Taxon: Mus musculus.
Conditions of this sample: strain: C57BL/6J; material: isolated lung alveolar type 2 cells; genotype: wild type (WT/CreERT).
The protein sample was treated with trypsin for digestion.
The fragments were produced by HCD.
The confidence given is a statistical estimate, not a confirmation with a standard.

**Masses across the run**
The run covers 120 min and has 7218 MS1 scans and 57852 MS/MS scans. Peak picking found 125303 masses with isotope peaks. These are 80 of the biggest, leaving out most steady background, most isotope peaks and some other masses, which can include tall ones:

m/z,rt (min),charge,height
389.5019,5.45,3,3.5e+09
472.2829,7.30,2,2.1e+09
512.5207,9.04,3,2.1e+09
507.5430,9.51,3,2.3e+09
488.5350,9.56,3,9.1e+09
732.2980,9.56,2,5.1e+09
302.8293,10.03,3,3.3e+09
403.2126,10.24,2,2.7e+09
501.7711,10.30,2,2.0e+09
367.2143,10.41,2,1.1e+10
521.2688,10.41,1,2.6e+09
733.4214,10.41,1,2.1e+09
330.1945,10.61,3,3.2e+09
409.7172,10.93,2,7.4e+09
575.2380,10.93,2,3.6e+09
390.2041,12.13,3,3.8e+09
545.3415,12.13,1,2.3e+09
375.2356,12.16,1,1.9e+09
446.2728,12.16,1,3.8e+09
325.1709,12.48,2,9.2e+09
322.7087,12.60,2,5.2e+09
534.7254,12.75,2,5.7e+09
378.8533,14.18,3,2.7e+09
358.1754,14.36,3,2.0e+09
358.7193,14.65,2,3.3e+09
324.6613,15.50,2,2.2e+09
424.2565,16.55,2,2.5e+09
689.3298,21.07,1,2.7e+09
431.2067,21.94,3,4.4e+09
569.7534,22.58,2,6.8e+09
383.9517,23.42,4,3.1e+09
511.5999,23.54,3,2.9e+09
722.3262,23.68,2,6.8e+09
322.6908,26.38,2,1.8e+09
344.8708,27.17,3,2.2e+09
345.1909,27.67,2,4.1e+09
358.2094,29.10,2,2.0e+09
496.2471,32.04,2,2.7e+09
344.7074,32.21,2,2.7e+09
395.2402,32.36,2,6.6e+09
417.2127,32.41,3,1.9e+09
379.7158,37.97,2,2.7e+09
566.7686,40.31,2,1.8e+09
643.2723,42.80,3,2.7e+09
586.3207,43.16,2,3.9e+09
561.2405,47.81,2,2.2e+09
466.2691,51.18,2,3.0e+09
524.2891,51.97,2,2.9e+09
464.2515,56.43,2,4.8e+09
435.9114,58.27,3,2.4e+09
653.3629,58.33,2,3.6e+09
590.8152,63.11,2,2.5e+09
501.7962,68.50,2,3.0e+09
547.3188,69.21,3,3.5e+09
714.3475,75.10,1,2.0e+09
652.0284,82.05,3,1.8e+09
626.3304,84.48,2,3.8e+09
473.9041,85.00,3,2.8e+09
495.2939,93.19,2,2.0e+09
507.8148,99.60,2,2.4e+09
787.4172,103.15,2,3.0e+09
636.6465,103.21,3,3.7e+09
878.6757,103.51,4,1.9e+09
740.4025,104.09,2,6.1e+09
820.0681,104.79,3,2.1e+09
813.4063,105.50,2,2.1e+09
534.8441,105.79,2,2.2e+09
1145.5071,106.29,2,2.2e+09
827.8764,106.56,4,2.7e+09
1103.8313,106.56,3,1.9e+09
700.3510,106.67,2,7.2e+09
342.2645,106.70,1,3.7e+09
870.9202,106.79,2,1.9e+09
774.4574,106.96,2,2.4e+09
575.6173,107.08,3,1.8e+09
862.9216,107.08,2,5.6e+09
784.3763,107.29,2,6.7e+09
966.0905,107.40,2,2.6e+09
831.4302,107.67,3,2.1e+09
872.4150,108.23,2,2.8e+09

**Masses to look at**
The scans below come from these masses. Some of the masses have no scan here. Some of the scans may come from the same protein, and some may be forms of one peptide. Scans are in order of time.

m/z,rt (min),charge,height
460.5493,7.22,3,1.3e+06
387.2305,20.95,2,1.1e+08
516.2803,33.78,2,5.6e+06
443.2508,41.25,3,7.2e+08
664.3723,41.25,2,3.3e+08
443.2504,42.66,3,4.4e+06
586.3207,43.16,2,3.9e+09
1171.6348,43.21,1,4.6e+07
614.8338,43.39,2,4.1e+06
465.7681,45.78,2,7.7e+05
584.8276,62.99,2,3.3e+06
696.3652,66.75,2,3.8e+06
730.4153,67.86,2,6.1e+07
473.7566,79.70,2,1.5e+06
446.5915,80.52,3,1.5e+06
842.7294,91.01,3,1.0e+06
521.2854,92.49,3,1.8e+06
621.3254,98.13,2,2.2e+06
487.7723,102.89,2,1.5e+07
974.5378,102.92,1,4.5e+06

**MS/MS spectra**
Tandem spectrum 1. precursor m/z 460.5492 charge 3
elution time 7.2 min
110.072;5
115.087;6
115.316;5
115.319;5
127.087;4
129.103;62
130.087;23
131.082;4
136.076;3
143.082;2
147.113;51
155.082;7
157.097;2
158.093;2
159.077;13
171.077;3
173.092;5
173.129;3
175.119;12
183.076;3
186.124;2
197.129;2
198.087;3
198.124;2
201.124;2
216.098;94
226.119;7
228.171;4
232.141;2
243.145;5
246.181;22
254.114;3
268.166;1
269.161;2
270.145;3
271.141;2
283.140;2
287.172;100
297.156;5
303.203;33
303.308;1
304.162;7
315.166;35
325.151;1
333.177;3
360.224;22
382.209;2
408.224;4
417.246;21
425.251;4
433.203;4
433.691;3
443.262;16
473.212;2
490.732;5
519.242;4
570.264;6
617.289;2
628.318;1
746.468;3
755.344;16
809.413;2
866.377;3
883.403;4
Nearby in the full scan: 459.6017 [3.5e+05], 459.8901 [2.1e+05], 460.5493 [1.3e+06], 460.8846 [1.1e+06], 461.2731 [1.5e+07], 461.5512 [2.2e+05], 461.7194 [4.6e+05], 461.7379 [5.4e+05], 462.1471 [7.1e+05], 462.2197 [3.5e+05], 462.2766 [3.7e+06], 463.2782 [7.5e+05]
Peaks accounted for: 110.07 imm. H | 158.09 y1-NH3 | 173.09 a2 | 175.12 y1 | 183.08 b2-H2O | 254.11 b3-H2O | 304.16 y2 | 325.15 b4-H2O | 433.20 y3 | 433.69 y7-NH3²⁺ | 490.73 y8²⁺ | 519.24 y9²⁺ | 570.26 y4 | 617.29 y12-NH3²⁺ | 755.34 y6 | 866.38 y7-NH3 | 883.40 y7
Possible sequences:
  EAAAGPQGQHEER	strong, 90%
From: Microtubule-associated protein 1S (Map1s, Q8C052)

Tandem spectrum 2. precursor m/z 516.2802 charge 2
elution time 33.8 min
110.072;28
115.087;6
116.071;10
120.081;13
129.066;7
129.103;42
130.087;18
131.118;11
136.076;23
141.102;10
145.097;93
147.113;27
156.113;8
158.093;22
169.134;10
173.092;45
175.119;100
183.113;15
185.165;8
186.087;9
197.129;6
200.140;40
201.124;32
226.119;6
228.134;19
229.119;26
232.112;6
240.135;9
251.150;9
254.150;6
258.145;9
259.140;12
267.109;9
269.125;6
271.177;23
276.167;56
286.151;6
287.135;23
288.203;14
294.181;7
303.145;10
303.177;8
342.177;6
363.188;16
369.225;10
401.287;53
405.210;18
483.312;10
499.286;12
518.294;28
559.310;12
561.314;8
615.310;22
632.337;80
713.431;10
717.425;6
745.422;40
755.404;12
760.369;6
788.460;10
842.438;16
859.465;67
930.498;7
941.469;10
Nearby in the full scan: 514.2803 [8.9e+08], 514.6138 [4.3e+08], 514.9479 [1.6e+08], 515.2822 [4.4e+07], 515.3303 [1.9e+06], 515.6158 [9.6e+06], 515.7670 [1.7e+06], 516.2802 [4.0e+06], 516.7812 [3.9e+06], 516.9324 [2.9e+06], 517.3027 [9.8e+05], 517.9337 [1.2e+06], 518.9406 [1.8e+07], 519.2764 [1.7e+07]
Peaks accounted for: 145.10 a2 | 158.09 y1-NH3 | 173.09 b2 | 175.12 y1 | 186.09 AN internal | 200.14 NI-CO internal | 228.13 NI internal | 259.14 a3 | 269.13 b3-H2O | 276.17 y2 | 287.14 b3 | 342.18 NIN internal | 405.21 y3 | 518.29 y4 | 615.31 y5-NH3 | 632.34 y5 | 745.42 y6 | 842.44 y7-NH3 | 859.47 y7 | 930.50 y8
Possible sequences:
  TANINLETR	very strong, 99%
From: Cleavage and polyadenylation specificity factor subunit 3 (Cpsf3, Q9QXK7)

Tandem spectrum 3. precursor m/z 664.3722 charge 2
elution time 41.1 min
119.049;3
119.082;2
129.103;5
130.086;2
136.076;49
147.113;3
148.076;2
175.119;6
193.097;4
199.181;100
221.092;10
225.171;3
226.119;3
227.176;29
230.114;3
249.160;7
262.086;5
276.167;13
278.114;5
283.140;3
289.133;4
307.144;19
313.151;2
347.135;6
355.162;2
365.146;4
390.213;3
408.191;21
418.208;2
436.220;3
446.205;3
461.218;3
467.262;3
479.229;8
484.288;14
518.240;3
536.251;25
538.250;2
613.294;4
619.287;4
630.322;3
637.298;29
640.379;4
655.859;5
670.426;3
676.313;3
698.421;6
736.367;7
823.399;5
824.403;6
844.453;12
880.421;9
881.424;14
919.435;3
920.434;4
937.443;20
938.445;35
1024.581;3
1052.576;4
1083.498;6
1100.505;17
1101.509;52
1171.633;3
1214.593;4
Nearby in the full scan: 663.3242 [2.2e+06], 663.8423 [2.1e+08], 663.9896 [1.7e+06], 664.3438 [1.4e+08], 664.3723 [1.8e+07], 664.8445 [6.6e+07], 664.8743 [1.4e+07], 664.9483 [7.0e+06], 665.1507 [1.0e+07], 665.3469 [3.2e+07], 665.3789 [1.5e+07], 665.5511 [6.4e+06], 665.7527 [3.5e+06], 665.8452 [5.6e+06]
Peaks accounted for: 175.12 y1 | 276.17 y2 | 467.26 b4-NH3 | 484.29 b4 | 613.29 y5-NH3 | 630.32 y5 | 655.86 p-NH3²⁺ | 670.43 a6 | 698.42 b6 | 844.45 y7 | 1024.58 a9 | 1052.58 b9 | 1171.63 y10
Possible sequences:
  RLVDTLPQETR	strong, 90%
From: Uteroglobin (Scgb1a1, Q06318)
Looks chimeric with: IIYGGSVTGATC[+57.0215]K/2 at m/z 663.84, with 147.11 y1 | 227.18 b2 | 307.14 y2 | 408.19 y3 | 479.23 y4 | 536.25 y5 | 637.30 y6 | 736.37 y7 | 823.40 y8 | 880.42 y9 | 937.44 y10 | 1100.51 y11

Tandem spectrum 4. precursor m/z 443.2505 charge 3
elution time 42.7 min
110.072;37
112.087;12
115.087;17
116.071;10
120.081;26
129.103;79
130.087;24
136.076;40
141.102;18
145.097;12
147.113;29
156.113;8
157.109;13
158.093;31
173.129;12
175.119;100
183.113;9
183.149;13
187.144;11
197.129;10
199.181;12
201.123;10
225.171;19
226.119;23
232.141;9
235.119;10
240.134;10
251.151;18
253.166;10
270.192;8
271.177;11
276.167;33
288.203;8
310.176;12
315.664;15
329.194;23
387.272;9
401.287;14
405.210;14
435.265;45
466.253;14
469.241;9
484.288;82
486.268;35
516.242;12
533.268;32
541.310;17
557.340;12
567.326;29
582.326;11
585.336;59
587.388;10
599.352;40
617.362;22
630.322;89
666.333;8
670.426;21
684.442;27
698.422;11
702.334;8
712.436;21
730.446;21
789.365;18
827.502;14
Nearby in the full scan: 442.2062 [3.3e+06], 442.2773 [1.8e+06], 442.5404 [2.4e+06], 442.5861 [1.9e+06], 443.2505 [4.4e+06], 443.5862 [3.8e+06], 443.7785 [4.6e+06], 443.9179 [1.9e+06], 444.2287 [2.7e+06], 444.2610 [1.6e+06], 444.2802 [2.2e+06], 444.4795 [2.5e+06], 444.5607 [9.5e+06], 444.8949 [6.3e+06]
The same neutral mass as scan 3, in a different charge state, but 2 min later. Recurring here: scan 3's b4, b6, y1, y2 and y5.
Peaks accounted for: 112.09 imm. R-NH3 | 157.11 y1-H2O | 158.09 y1-NH3 | 175.12 y1 | 253.17 b2-NH3 | 270.19 b2 | 276.17 y2 | 315.66 y5²⁺ | 405.21 y3 | 484.29 b4 | 516.24 y4-NH3 | 533.27 y4 | 557.34 a5 | 567.33 b5-H2O | 585.34 b5 | 630.32 y5 | 670.43 a6 | 698.42 b6
Possible sequences:
  RLVDTLPQETR	very strong, 99%
From: Uteroglobin (Scgb1a1, Q06318)
Looks chimeric with: RLSELLR/2 at m/z 443.78, with 288.20 y2 | 401.29 y3 | 486.27 b4 | 599.35 b5 | 617.36 y5 | 712.44 b6 | 730.45 y6

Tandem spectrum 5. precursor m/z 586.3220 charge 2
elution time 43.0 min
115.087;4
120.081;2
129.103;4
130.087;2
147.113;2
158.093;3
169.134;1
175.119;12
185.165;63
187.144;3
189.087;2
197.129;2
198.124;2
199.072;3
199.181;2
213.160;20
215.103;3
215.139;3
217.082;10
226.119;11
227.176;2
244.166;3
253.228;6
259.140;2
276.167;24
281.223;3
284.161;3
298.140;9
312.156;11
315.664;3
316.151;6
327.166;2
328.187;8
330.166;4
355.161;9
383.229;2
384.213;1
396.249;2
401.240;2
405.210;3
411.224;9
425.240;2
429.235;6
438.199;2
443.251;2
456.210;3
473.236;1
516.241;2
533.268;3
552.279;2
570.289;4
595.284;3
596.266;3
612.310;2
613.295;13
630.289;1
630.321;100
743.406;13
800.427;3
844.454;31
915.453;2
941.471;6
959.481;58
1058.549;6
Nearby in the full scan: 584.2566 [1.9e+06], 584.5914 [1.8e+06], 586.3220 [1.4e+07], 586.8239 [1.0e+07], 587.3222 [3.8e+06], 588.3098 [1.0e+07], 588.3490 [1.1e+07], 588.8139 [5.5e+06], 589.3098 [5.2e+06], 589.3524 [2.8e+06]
Against scan 4, the neutral mass is about 156.10 Da lighter. Recurring here: that scan's y1, y2, y3, y4, y5 and y5²⁺. Moved by the same mass: that scan's b4 to 328.19 (b3 here), b5 to 429.24 (b4 here).
Peaks accounted for: 158.09 y1-NH3 | 175.12 y1 | 185.17 a2 | 187.14 TL-CO internal | 189.09 DT-CO internal | 197.13 TL-H2O internal | 198.12 PQ-CO internal | 199.07 DT-H2O internal | 213.16 b2 | 215.10 VD internal | 215.14 TL internal | 217.08 DT internal | 226.12 PQ internal | 259.14 y2-NH3 | 276.17 y2 | 298.14 VDT-H2O internal | 312.16 DTL-H2O internal | 315.66 y5²⁺ | 316.15 VDT internal | 328.19 b3 | 330.17 DTL internal | 355.16 PQE internal | 401.24 a4 | 405.21 y3 | 411.22 b4-H2O | 429.24 b4 | 456.21 PQET internal | 516.24 y4-NH3 | 533.27 y4 | 612.31 y5-H2O | 613.30 y5-NH3 | 630.32 y5 | 743.41 y6 | 844.45 y7 | 941.47 y8-H2O | 959.48 y8 | 1058.55 y9
Possible sequences:
  LVDTLPQETR	very strong, 99%
From: Uteroglobin (Scgb1a1, Q06318)

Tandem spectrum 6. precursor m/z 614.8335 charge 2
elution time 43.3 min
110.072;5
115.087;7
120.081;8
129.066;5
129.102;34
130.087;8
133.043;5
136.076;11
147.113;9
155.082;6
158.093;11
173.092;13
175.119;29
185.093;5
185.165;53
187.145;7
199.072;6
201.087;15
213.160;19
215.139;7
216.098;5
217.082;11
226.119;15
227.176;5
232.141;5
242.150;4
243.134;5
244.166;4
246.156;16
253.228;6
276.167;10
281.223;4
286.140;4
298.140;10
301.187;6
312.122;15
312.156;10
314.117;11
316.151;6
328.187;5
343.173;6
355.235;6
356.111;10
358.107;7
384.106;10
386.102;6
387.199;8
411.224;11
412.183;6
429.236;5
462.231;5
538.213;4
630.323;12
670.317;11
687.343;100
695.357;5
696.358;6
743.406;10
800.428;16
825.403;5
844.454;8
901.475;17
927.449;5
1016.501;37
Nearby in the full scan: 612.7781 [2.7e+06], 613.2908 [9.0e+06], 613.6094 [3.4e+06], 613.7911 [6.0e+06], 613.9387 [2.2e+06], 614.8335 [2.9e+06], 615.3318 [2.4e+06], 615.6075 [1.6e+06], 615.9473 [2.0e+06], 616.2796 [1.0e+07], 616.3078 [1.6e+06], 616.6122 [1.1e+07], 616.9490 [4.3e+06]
Against scan 5, the neutral mass is about 57.02 Da heavier. The peaks in common include scan 5's b2, b3, b4, y1 and y2. Moved by the same mass: scan 5's y3 to 462.23, y5 to 687.34, y6 to 800.43, y7 to 901.48, y8 to 1016.50.
Peaks accounted for: 158.09 y1-NH3 | 175.12 y1 | 185.17 a2 | 187.15 TL-CO internal | 199.07 DT-H2O internal | 213.16 b2 | 215.14 TL internal | 217.08 DT internal | 226.12 PQ internal | 276.17 y2 | 298.14 VDT-H2O internal | 316.15 VDT internal | 328.19 b3 | 411.22 b4-H2O | 412.18 PQE[+57.0215] internal | 429.24 b4 | 462.23 y3 | 670.32 y5-NH3 | 687.34 y5 | 800.43 y6 | 901.48 y7 | 1016.50 y8
Possible sequences:
  LVDTLPQE[+57.0215]TR	strong, 90%
From: Uteroglobin (Scgb1a1, Q06318)

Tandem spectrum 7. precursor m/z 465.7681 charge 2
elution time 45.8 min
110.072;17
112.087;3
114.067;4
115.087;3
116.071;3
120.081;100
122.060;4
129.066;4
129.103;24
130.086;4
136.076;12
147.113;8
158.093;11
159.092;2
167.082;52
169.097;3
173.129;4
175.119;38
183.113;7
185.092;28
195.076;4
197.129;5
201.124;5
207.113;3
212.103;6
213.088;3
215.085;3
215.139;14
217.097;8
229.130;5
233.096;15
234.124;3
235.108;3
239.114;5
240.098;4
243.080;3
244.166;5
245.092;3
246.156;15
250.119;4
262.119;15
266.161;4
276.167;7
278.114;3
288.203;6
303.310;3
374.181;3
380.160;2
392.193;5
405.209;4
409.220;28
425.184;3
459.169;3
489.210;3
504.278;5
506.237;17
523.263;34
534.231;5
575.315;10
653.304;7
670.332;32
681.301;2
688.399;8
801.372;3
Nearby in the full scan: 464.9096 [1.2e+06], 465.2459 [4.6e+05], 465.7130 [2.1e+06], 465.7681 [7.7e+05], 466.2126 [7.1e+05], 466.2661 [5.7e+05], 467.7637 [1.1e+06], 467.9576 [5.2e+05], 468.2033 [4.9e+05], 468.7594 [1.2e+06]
Peaks accounted for: 112.09 imm. R-NH3 | 158.09 y1-NH3 | 175.12 y1 | 215.14 a2 | 276.17 y2 | 405.21 y3 | 504.28 y4 | 575.32 y5 | 688.40 y6
Possible sequences:
  EILAVETR	strong, 90%
From: Tectonic-2 (Tctn2, Q2MV57)

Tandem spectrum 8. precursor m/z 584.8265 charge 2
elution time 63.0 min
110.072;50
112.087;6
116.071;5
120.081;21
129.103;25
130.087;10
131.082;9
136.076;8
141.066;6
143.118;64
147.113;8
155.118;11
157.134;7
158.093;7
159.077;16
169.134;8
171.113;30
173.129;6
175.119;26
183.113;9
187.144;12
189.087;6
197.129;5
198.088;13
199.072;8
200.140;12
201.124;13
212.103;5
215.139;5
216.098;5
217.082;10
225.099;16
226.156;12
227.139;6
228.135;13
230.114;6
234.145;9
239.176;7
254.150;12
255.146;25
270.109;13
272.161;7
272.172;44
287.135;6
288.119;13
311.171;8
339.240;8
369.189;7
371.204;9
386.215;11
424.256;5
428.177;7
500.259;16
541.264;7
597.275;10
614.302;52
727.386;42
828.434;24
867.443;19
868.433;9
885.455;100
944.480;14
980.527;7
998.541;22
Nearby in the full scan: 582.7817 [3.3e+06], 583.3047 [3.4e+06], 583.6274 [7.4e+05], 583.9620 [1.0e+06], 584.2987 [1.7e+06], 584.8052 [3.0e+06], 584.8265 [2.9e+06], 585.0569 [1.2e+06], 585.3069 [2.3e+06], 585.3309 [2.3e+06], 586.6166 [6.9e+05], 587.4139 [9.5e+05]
Peaks accounted for: 112.09 imm. R-NH3 | 131.08 GT-CO internal | 141.07 GT-H2O internal | 143.12 a2 | 158.09 y1-NH3 | 159.08 GT internal | 171.11 b2 | 175.12 y1 | 187.14 TL-CO internal | 197.13 TL-H2O internal | 200.14 LN-CO internal | 212.10 NP internal | 215.14 TL internal | 228.14 LN internal | 254.15 LGT-H2O internal | 255.15 y2-NH3 | 272.16 LGT internal | 272.17 y2 | 369.19 y3-NH3 | 386.22 y3 | 424.26 b5-H2O | 500.26 y4 | 597.28 y5-NH3 | 614.30 y5 | 727.39 y6 | 828.43 y7 | 867.44 y8-H2O | 868.43 y8-NH3 | 885.46 y8 | 980.53 y9-H2O | 998.54 y9
Possible sequences:
  GLLGTLNNNPR	very strong, 99%
From: Sushi domain-containing protein 2 (Susd2, Q9DBX3)

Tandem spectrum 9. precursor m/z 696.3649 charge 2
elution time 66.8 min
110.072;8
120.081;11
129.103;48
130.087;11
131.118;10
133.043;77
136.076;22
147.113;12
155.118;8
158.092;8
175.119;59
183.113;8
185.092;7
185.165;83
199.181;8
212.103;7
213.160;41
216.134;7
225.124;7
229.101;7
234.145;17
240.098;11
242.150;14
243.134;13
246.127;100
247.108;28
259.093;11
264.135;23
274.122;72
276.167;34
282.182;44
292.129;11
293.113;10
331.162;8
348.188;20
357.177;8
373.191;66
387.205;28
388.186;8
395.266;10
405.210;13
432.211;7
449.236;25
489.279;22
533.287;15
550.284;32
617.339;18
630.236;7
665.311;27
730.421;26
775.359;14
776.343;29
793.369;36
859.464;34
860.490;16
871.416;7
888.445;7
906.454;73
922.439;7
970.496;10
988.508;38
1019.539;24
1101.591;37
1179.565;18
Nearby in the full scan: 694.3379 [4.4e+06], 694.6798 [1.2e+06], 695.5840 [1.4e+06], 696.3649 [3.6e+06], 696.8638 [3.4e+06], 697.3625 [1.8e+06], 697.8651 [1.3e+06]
Peaks accounted for: 129.10 y1-H2O | 130.09 y1-NH3 | 133.04 imm. C(cam) | 147.11 y1 | 185.17 a2 | 213.16 b2 | 216.13 y2-H2O | 234.15 y2 | 331.16 y3-NH3 | 348.19 y3 | 357.18 IQD internal | 373.19 b3 | 387.21 LC[+57.0215]I internal | 388.19 y7-H2O²⁺ | 432.21 y4-NH3 | 449.24 y4 | 550.28 y5 | 665.31 y6 | 775.36 y7-H2O | 776.34 y7-NH3 | 793.37 y7 | 888.45 y8-H2O | 906.45 y8 | 1019.54 y9 | 1179.57 y10
Possible sequences:
  VLC[+57.0215]IIQDTTNSK	very strong, 99%
From: Ubiquitin carboxyl-terminal hydrolase 47 (Usp47, Q8BY87)

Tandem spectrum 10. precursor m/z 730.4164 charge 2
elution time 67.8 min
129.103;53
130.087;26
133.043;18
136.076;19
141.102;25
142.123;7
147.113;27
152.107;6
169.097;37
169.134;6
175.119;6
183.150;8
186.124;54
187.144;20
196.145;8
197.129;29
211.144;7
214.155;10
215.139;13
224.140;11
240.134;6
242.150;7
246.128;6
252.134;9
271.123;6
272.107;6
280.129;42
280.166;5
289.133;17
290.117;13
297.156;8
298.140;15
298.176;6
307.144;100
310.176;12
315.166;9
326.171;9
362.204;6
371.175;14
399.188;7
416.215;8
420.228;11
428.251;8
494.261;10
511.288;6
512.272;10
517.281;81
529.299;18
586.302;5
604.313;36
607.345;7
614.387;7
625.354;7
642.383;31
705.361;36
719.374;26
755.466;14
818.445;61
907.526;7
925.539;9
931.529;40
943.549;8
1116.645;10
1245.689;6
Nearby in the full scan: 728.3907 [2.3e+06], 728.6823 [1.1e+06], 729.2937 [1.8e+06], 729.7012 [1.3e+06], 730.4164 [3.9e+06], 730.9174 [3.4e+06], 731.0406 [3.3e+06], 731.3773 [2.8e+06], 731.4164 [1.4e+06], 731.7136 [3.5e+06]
Peaks accounted for: 129.10 y1-H2O | 130.09 y1-NH3 | 133.04 imm. C(cam) | 147.11 y1 | 183.15 PL-CO internal | 187.14 a2 | 197.13 b2-H2O | 211.14 PL internal | 215.14 b2 | 280.17 SPL-H2O internal | 289.13 y2-H2O | 290.12 y2-NH3 | 297.16 EK[+57.0215]-H2O internal | 298.18 SPL internal | 307.14 y2 | 315.17 EK[+57.0215] internal | 326.17 b3-H2O | 371.18 PLC[+57.0215] internal | 416.22 TEK[+57.0215] internal | 420.23 y3 | 428.25 EK[+57.0215]I internal | 511.29 b4-H2O | 512.27 b4-NH3 | 517.28 y4 | 529.30 b4 | 586.30 y5-H2O | 604.31 y5 | 614.39 a5 | 625.35 b5-NH3 | 642.38 b5 | 705.36 y6 | 755.47 b6 | 818.45 y7 | 925.54 b8-H2O | 931.53 y8 | 943.55 b8 | 1116.65 y9 | 1245.69 y10
Possible sequences:
  LTEK[+57.0215]ILTSPLC[+57.0215]K	moderate, 75%
  other	very weak, 25%
From: Uteroglobin (Scgb1a1, Q06318), if the peptide is right

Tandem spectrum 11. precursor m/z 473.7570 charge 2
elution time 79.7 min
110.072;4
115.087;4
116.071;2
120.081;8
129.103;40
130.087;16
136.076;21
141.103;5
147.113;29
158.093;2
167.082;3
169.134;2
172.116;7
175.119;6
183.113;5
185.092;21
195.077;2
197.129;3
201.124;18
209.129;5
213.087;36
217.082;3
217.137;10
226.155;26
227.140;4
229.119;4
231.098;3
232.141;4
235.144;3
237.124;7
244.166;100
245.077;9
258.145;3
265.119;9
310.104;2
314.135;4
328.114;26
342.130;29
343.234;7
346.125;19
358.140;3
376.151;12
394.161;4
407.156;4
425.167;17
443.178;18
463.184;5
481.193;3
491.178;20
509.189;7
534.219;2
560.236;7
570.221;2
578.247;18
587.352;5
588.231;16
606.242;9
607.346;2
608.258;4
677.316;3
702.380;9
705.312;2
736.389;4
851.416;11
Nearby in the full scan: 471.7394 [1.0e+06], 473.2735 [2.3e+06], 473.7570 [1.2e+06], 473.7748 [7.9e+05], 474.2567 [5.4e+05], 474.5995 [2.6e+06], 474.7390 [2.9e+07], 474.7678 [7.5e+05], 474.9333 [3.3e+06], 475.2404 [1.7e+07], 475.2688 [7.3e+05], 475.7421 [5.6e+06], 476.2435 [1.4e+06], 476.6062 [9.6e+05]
Peaks accounted for: 158.09 y1-NH3 | 175.12 y1 | 217.14 a2 | 232.14 y2 | 587.35 y5 | 702.38 y6
Possible sequences:
  MLDLIEGR	strong, 90%
From: POC1 centriolar protein homolog B (Poc1b, Q8BHD1)

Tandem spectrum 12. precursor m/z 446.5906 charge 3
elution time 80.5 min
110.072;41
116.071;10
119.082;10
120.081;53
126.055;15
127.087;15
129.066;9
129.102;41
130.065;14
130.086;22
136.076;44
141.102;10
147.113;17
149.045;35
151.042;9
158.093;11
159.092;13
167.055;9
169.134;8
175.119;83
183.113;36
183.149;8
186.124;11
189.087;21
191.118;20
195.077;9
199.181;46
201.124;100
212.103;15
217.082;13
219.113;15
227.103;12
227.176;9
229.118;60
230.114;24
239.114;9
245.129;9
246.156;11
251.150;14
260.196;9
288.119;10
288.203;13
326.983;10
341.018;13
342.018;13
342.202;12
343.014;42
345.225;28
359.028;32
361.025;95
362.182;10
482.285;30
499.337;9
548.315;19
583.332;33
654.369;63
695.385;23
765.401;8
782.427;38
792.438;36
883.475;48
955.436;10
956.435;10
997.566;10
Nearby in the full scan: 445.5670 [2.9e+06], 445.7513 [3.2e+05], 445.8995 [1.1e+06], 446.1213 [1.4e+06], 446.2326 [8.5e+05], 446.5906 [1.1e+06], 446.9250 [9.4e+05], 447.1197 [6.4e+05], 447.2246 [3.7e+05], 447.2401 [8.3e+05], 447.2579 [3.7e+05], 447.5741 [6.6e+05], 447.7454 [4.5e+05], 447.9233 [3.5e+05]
Peaks accounted for: 110.07 imm. H | 158.09 y1-NH3 | 175.12 y1 | 201.12 a2 | 229.12 b2 | 246.16 y2 | 342.20 b3 | 345.23 y3 | 482.29 y4 | 583.33 y5 | 654.37 y6 | 765.40 y7-NH3 | 782.43 y7 | 883.48 y8
Possible sequences:
  LDLLTQATHVAR	very strong, 99%
From: Tectonic-2 (Tctn2, Q2MV57)

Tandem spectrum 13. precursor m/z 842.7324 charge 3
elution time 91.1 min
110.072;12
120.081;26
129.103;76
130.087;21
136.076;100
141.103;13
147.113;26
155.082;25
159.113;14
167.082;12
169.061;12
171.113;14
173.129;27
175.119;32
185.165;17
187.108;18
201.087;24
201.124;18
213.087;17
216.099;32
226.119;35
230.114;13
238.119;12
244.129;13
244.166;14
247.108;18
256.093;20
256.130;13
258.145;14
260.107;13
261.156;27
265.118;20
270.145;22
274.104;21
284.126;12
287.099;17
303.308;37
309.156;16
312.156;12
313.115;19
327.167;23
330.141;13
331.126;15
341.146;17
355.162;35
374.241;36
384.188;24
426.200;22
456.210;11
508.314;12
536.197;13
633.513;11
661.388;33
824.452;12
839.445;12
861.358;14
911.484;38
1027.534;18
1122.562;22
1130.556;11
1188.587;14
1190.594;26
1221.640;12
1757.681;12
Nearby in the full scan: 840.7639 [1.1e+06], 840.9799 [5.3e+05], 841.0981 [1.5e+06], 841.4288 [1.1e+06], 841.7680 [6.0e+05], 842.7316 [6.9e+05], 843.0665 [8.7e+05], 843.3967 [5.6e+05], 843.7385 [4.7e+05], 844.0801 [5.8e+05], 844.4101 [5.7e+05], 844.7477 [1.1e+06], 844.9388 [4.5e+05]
Peaks accounted for: 129.10 y1-H2O | 130.09 y1-NH3 | 136.08 imm. Y | 147.11 y1 | 169.06 b2-H2O | 244.13 y2-NH3 | 244.17 y4²⁺ | 256.09 b3-H2O | 258.15 SVA internal | 261.16 y2 | 274.10 b3 | 313.12 TND-H2O internal | 330.14 SQN internal | 331.13 TND internal | 355.16 b4-H2O | 374.24 y3 | 426.20 b5-H2O | 661.39 y6 | 824.45 y7 | 861.36 b9 | 911.48 y8 | 1188.59 y10
Possible sequences:
  EGSVASTNDYVSQNYSYSSILNK	strong, 90%
From: Ubiquitin carboxyl-terminal hydrolase 47 (Usp47, Q8BY87)

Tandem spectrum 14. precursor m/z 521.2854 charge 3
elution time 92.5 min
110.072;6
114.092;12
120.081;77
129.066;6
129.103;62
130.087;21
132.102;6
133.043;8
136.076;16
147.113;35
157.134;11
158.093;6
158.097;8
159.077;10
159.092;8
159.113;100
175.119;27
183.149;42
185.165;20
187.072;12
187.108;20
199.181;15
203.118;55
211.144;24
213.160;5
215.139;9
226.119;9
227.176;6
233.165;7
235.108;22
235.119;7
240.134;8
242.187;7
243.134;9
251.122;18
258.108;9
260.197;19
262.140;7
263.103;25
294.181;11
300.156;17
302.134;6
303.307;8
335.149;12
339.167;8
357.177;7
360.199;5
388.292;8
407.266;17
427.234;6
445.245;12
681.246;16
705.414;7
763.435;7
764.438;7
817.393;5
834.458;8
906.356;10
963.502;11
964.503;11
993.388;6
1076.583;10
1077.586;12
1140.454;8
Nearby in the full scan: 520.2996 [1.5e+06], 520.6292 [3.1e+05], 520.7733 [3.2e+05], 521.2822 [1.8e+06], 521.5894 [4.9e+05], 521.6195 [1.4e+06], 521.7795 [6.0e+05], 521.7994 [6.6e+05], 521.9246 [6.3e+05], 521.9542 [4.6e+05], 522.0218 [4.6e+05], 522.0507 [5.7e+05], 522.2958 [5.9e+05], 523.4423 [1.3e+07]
Peaks accounted for: 129.10 y1-H2O | 130.09 y1-NH3 | 147.11 y1 | 159.11 a2 | 187.11 b2 | 242.19 y2-H2O | 260.20 y2 | 300.16 DAI internal | 302.13 b3 | 388.29 y3 | 705.41 y6 | 834.46 y7 | 963.50 y8 | 964.50 y8 M+1 | 1076.58 y9 | 1077.59 y9 M+1
Possible sequences:
  SVDAILEESTEKLK	very strong, 99%
From: Ubiquitin carboxyl-terminal hydrolase 47 (Usp47, Q8BY87)

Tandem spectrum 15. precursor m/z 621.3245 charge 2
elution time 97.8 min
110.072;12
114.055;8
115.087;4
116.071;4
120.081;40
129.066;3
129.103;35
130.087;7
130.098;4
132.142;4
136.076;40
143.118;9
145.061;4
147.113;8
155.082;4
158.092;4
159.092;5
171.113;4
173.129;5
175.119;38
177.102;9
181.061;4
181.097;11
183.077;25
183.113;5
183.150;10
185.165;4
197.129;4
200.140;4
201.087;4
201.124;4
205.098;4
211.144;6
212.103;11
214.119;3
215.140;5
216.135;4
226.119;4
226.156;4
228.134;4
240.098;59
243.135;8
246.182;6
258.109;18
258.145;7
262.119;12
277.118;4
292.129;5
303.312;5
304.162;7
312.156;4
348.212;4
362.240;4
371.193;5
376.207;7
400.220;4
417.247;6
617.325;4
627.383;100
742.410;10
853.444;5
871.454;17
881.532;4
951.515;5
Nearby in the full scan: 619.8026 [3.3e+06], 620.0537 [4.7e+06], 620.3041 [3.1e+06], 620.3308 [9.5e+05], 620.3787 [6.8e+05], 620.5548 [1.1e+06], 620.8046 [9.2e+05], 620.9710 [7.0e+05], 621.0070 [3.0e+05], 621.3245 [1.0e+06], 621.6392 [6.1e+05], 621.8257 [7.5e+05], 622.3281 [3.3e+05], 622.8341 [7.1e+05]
Peaks accounted for: 114.06 b1 | 143.12 GL-CO internal | 145.06 SG internal | 158.09 y1-NH3 | 171.11 GL internal | 175.12 y1 | 183.08 b2-H2O | 183.15 PI-CO internal | 201.09 b2 | 211.14 PI internal | 215.14 LE-CO internal | 240.10 b3-H2O | 243.14 LE internal | 258.11 b3 | 258.15 SGL internal | 304.16 y2 | 371.19 b4 | 400.22 y3-NH3 | 417.25 y3 | 627.38 y5 | 742.41 y6 | 853.44 y7-H2O | 871.45 y7
Possible sequences:
  [+42.0106]-ASGLEDPILER	very strong, 99%
From: POC1 centriolar protein homolog B (Poc1b, Q8BHD1)

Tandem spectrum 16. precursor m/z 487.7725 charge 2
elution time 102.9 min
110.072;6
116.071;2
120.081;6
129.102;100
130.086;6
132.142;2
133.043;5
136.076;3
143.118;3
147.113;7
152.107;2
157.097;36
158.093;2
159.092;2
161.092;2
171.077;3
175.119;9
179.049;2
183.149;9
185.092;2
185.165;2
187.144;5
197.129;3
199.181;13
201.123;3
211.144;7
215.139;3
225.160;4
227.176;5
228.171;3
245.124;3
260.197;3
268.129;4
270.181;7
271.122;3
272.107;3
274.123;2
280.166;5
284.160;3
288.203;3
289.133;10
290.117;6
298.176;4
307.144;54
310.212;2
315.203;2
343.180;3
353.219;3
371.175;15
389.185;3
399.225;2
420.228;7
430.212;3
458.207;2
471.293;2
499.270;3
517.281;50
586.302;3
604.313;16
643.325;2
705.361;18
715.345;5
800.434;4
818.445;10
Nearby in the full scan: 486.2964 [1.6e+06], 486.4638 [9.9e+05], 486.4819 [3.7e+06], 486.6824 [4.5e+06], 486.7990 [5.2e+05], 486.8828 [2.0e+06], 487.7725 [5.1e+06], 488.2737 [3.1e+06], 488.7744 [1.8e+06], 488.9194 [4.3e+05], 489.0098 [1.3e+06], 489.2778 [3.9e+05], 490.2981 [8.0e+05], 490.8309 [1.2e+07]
Peaks accounted for: 129.10 a1 | 130.09 y1-NH3 | 133.04 imm. C(cam) | 147.11 y1 | 157.10 b1 | 183.15 PL-CO internal | 185.09 SP internal | 187.14 LT-CO internal | 197.13 LT-H2O internal | 211.14 PL internal | 215.14 LT internal | 270.18 b2 | 274.12 LC[+57.0215] internal | 280.17 SPL-H2O internal | 289.13 y2-H2O | 290.12 y2-NH3 | 298.18 SPL internal | 307.14 y2 | 353.22 b3-H2O | 371.18 PLC[+57.0215] internal | 399.23 LTSP internal | 420.23 y3 | 458.21 SPLC[+57.0215] internal | 499.27 y4-H2O | 517.28 y4 | 586.30 y5-H2O | 604.31 y5 | 705.36 y6 | 800.43 y7-H2O | 818.45 y7
Possible sequences:
  [+43.0058]-ILTSPLC[+57.0215]K	strong, 90%
From: Uteroglobin (Scgb1a1, Q06318)

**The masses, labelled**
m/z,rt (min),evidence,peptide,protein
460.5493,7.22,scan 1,EAAAGPQGQHEER,Map1s
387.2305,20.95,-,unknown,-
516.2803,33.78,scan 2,TANINLETR,Cpsf3
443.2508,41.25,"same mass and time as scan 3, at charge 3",RLVDTLPQETR,Scgb1a1
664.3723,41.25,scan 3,RLVDTLPQETR,Scgb1a1
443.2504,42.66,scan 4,RLVDTLPQETR,Scgb1a1
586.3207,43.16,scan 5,LVDTLPQETR,Scgb1a1
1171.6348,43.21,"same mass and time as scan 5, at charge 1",LVDTLPQETR,Scgb1a1
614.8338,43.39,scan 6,LVDTLPQE[+57.0215]TR,Scgb1a1
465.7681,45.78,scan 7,EILAVETR,Tctn2
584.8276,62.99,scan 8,GLLGTLNNNPR,Susd2
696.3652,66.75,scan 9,VLC[+57.0215]IIQDTTNSK,Usp47
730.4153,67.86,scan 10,LTEK[+57.0215]ILTSPLC[+57.0215]K (uncertain),"Scgb1a1, if the peptide is right"
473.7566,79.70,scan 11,MLDLIEGR,Poc1b
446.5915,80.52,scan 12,LDLLTQATHVAR,Tctn2
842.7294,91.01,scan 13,EGSVASTNDYVSQNYSYSSILNK,Usp47
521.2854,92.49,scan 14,SVDAILEESTEKLK,Usp47
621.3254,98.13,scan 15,[+42.0106]-ASGLEDPILER,Poc1b
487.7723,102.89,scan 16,[+43.0058]-ILTSPLC[+57.0215]K,Scgb1a1
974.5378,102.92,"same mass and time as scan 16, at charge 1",[+43.0058]-ILTSPLC[+57.0215]K,Scgb1a1

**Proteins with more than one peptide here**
- Scans 3, 4, 5, 6 and 16: 3 peptides of Uteroglobin (Scgb1a1, Q06318). These scans cover residues 64-74 and 84-91 of its 96 residues. Scan 10 may belong here too.
- Scans 7 and 12: 2 peptides of Tectonic-2 (Tctn2, Q2MV57). These scans cover residues 506-517 and 580-587 of its 700 residues.
- Scans 9, 13 and 14: 3 peptides of Ubiquitin carboxyl-terminal hydrolase 47 (Usp47, Q8BY87). These scans cover residues 43-54, 160-182 and 868-881 of its 1376 residues.
- Scans 11 and 15: 2 peptides of POC1 centriolar protein homolog B (Poc1b, Q8BHD1). These scans cover residues 2-12 and 254-261 of its 476 residues.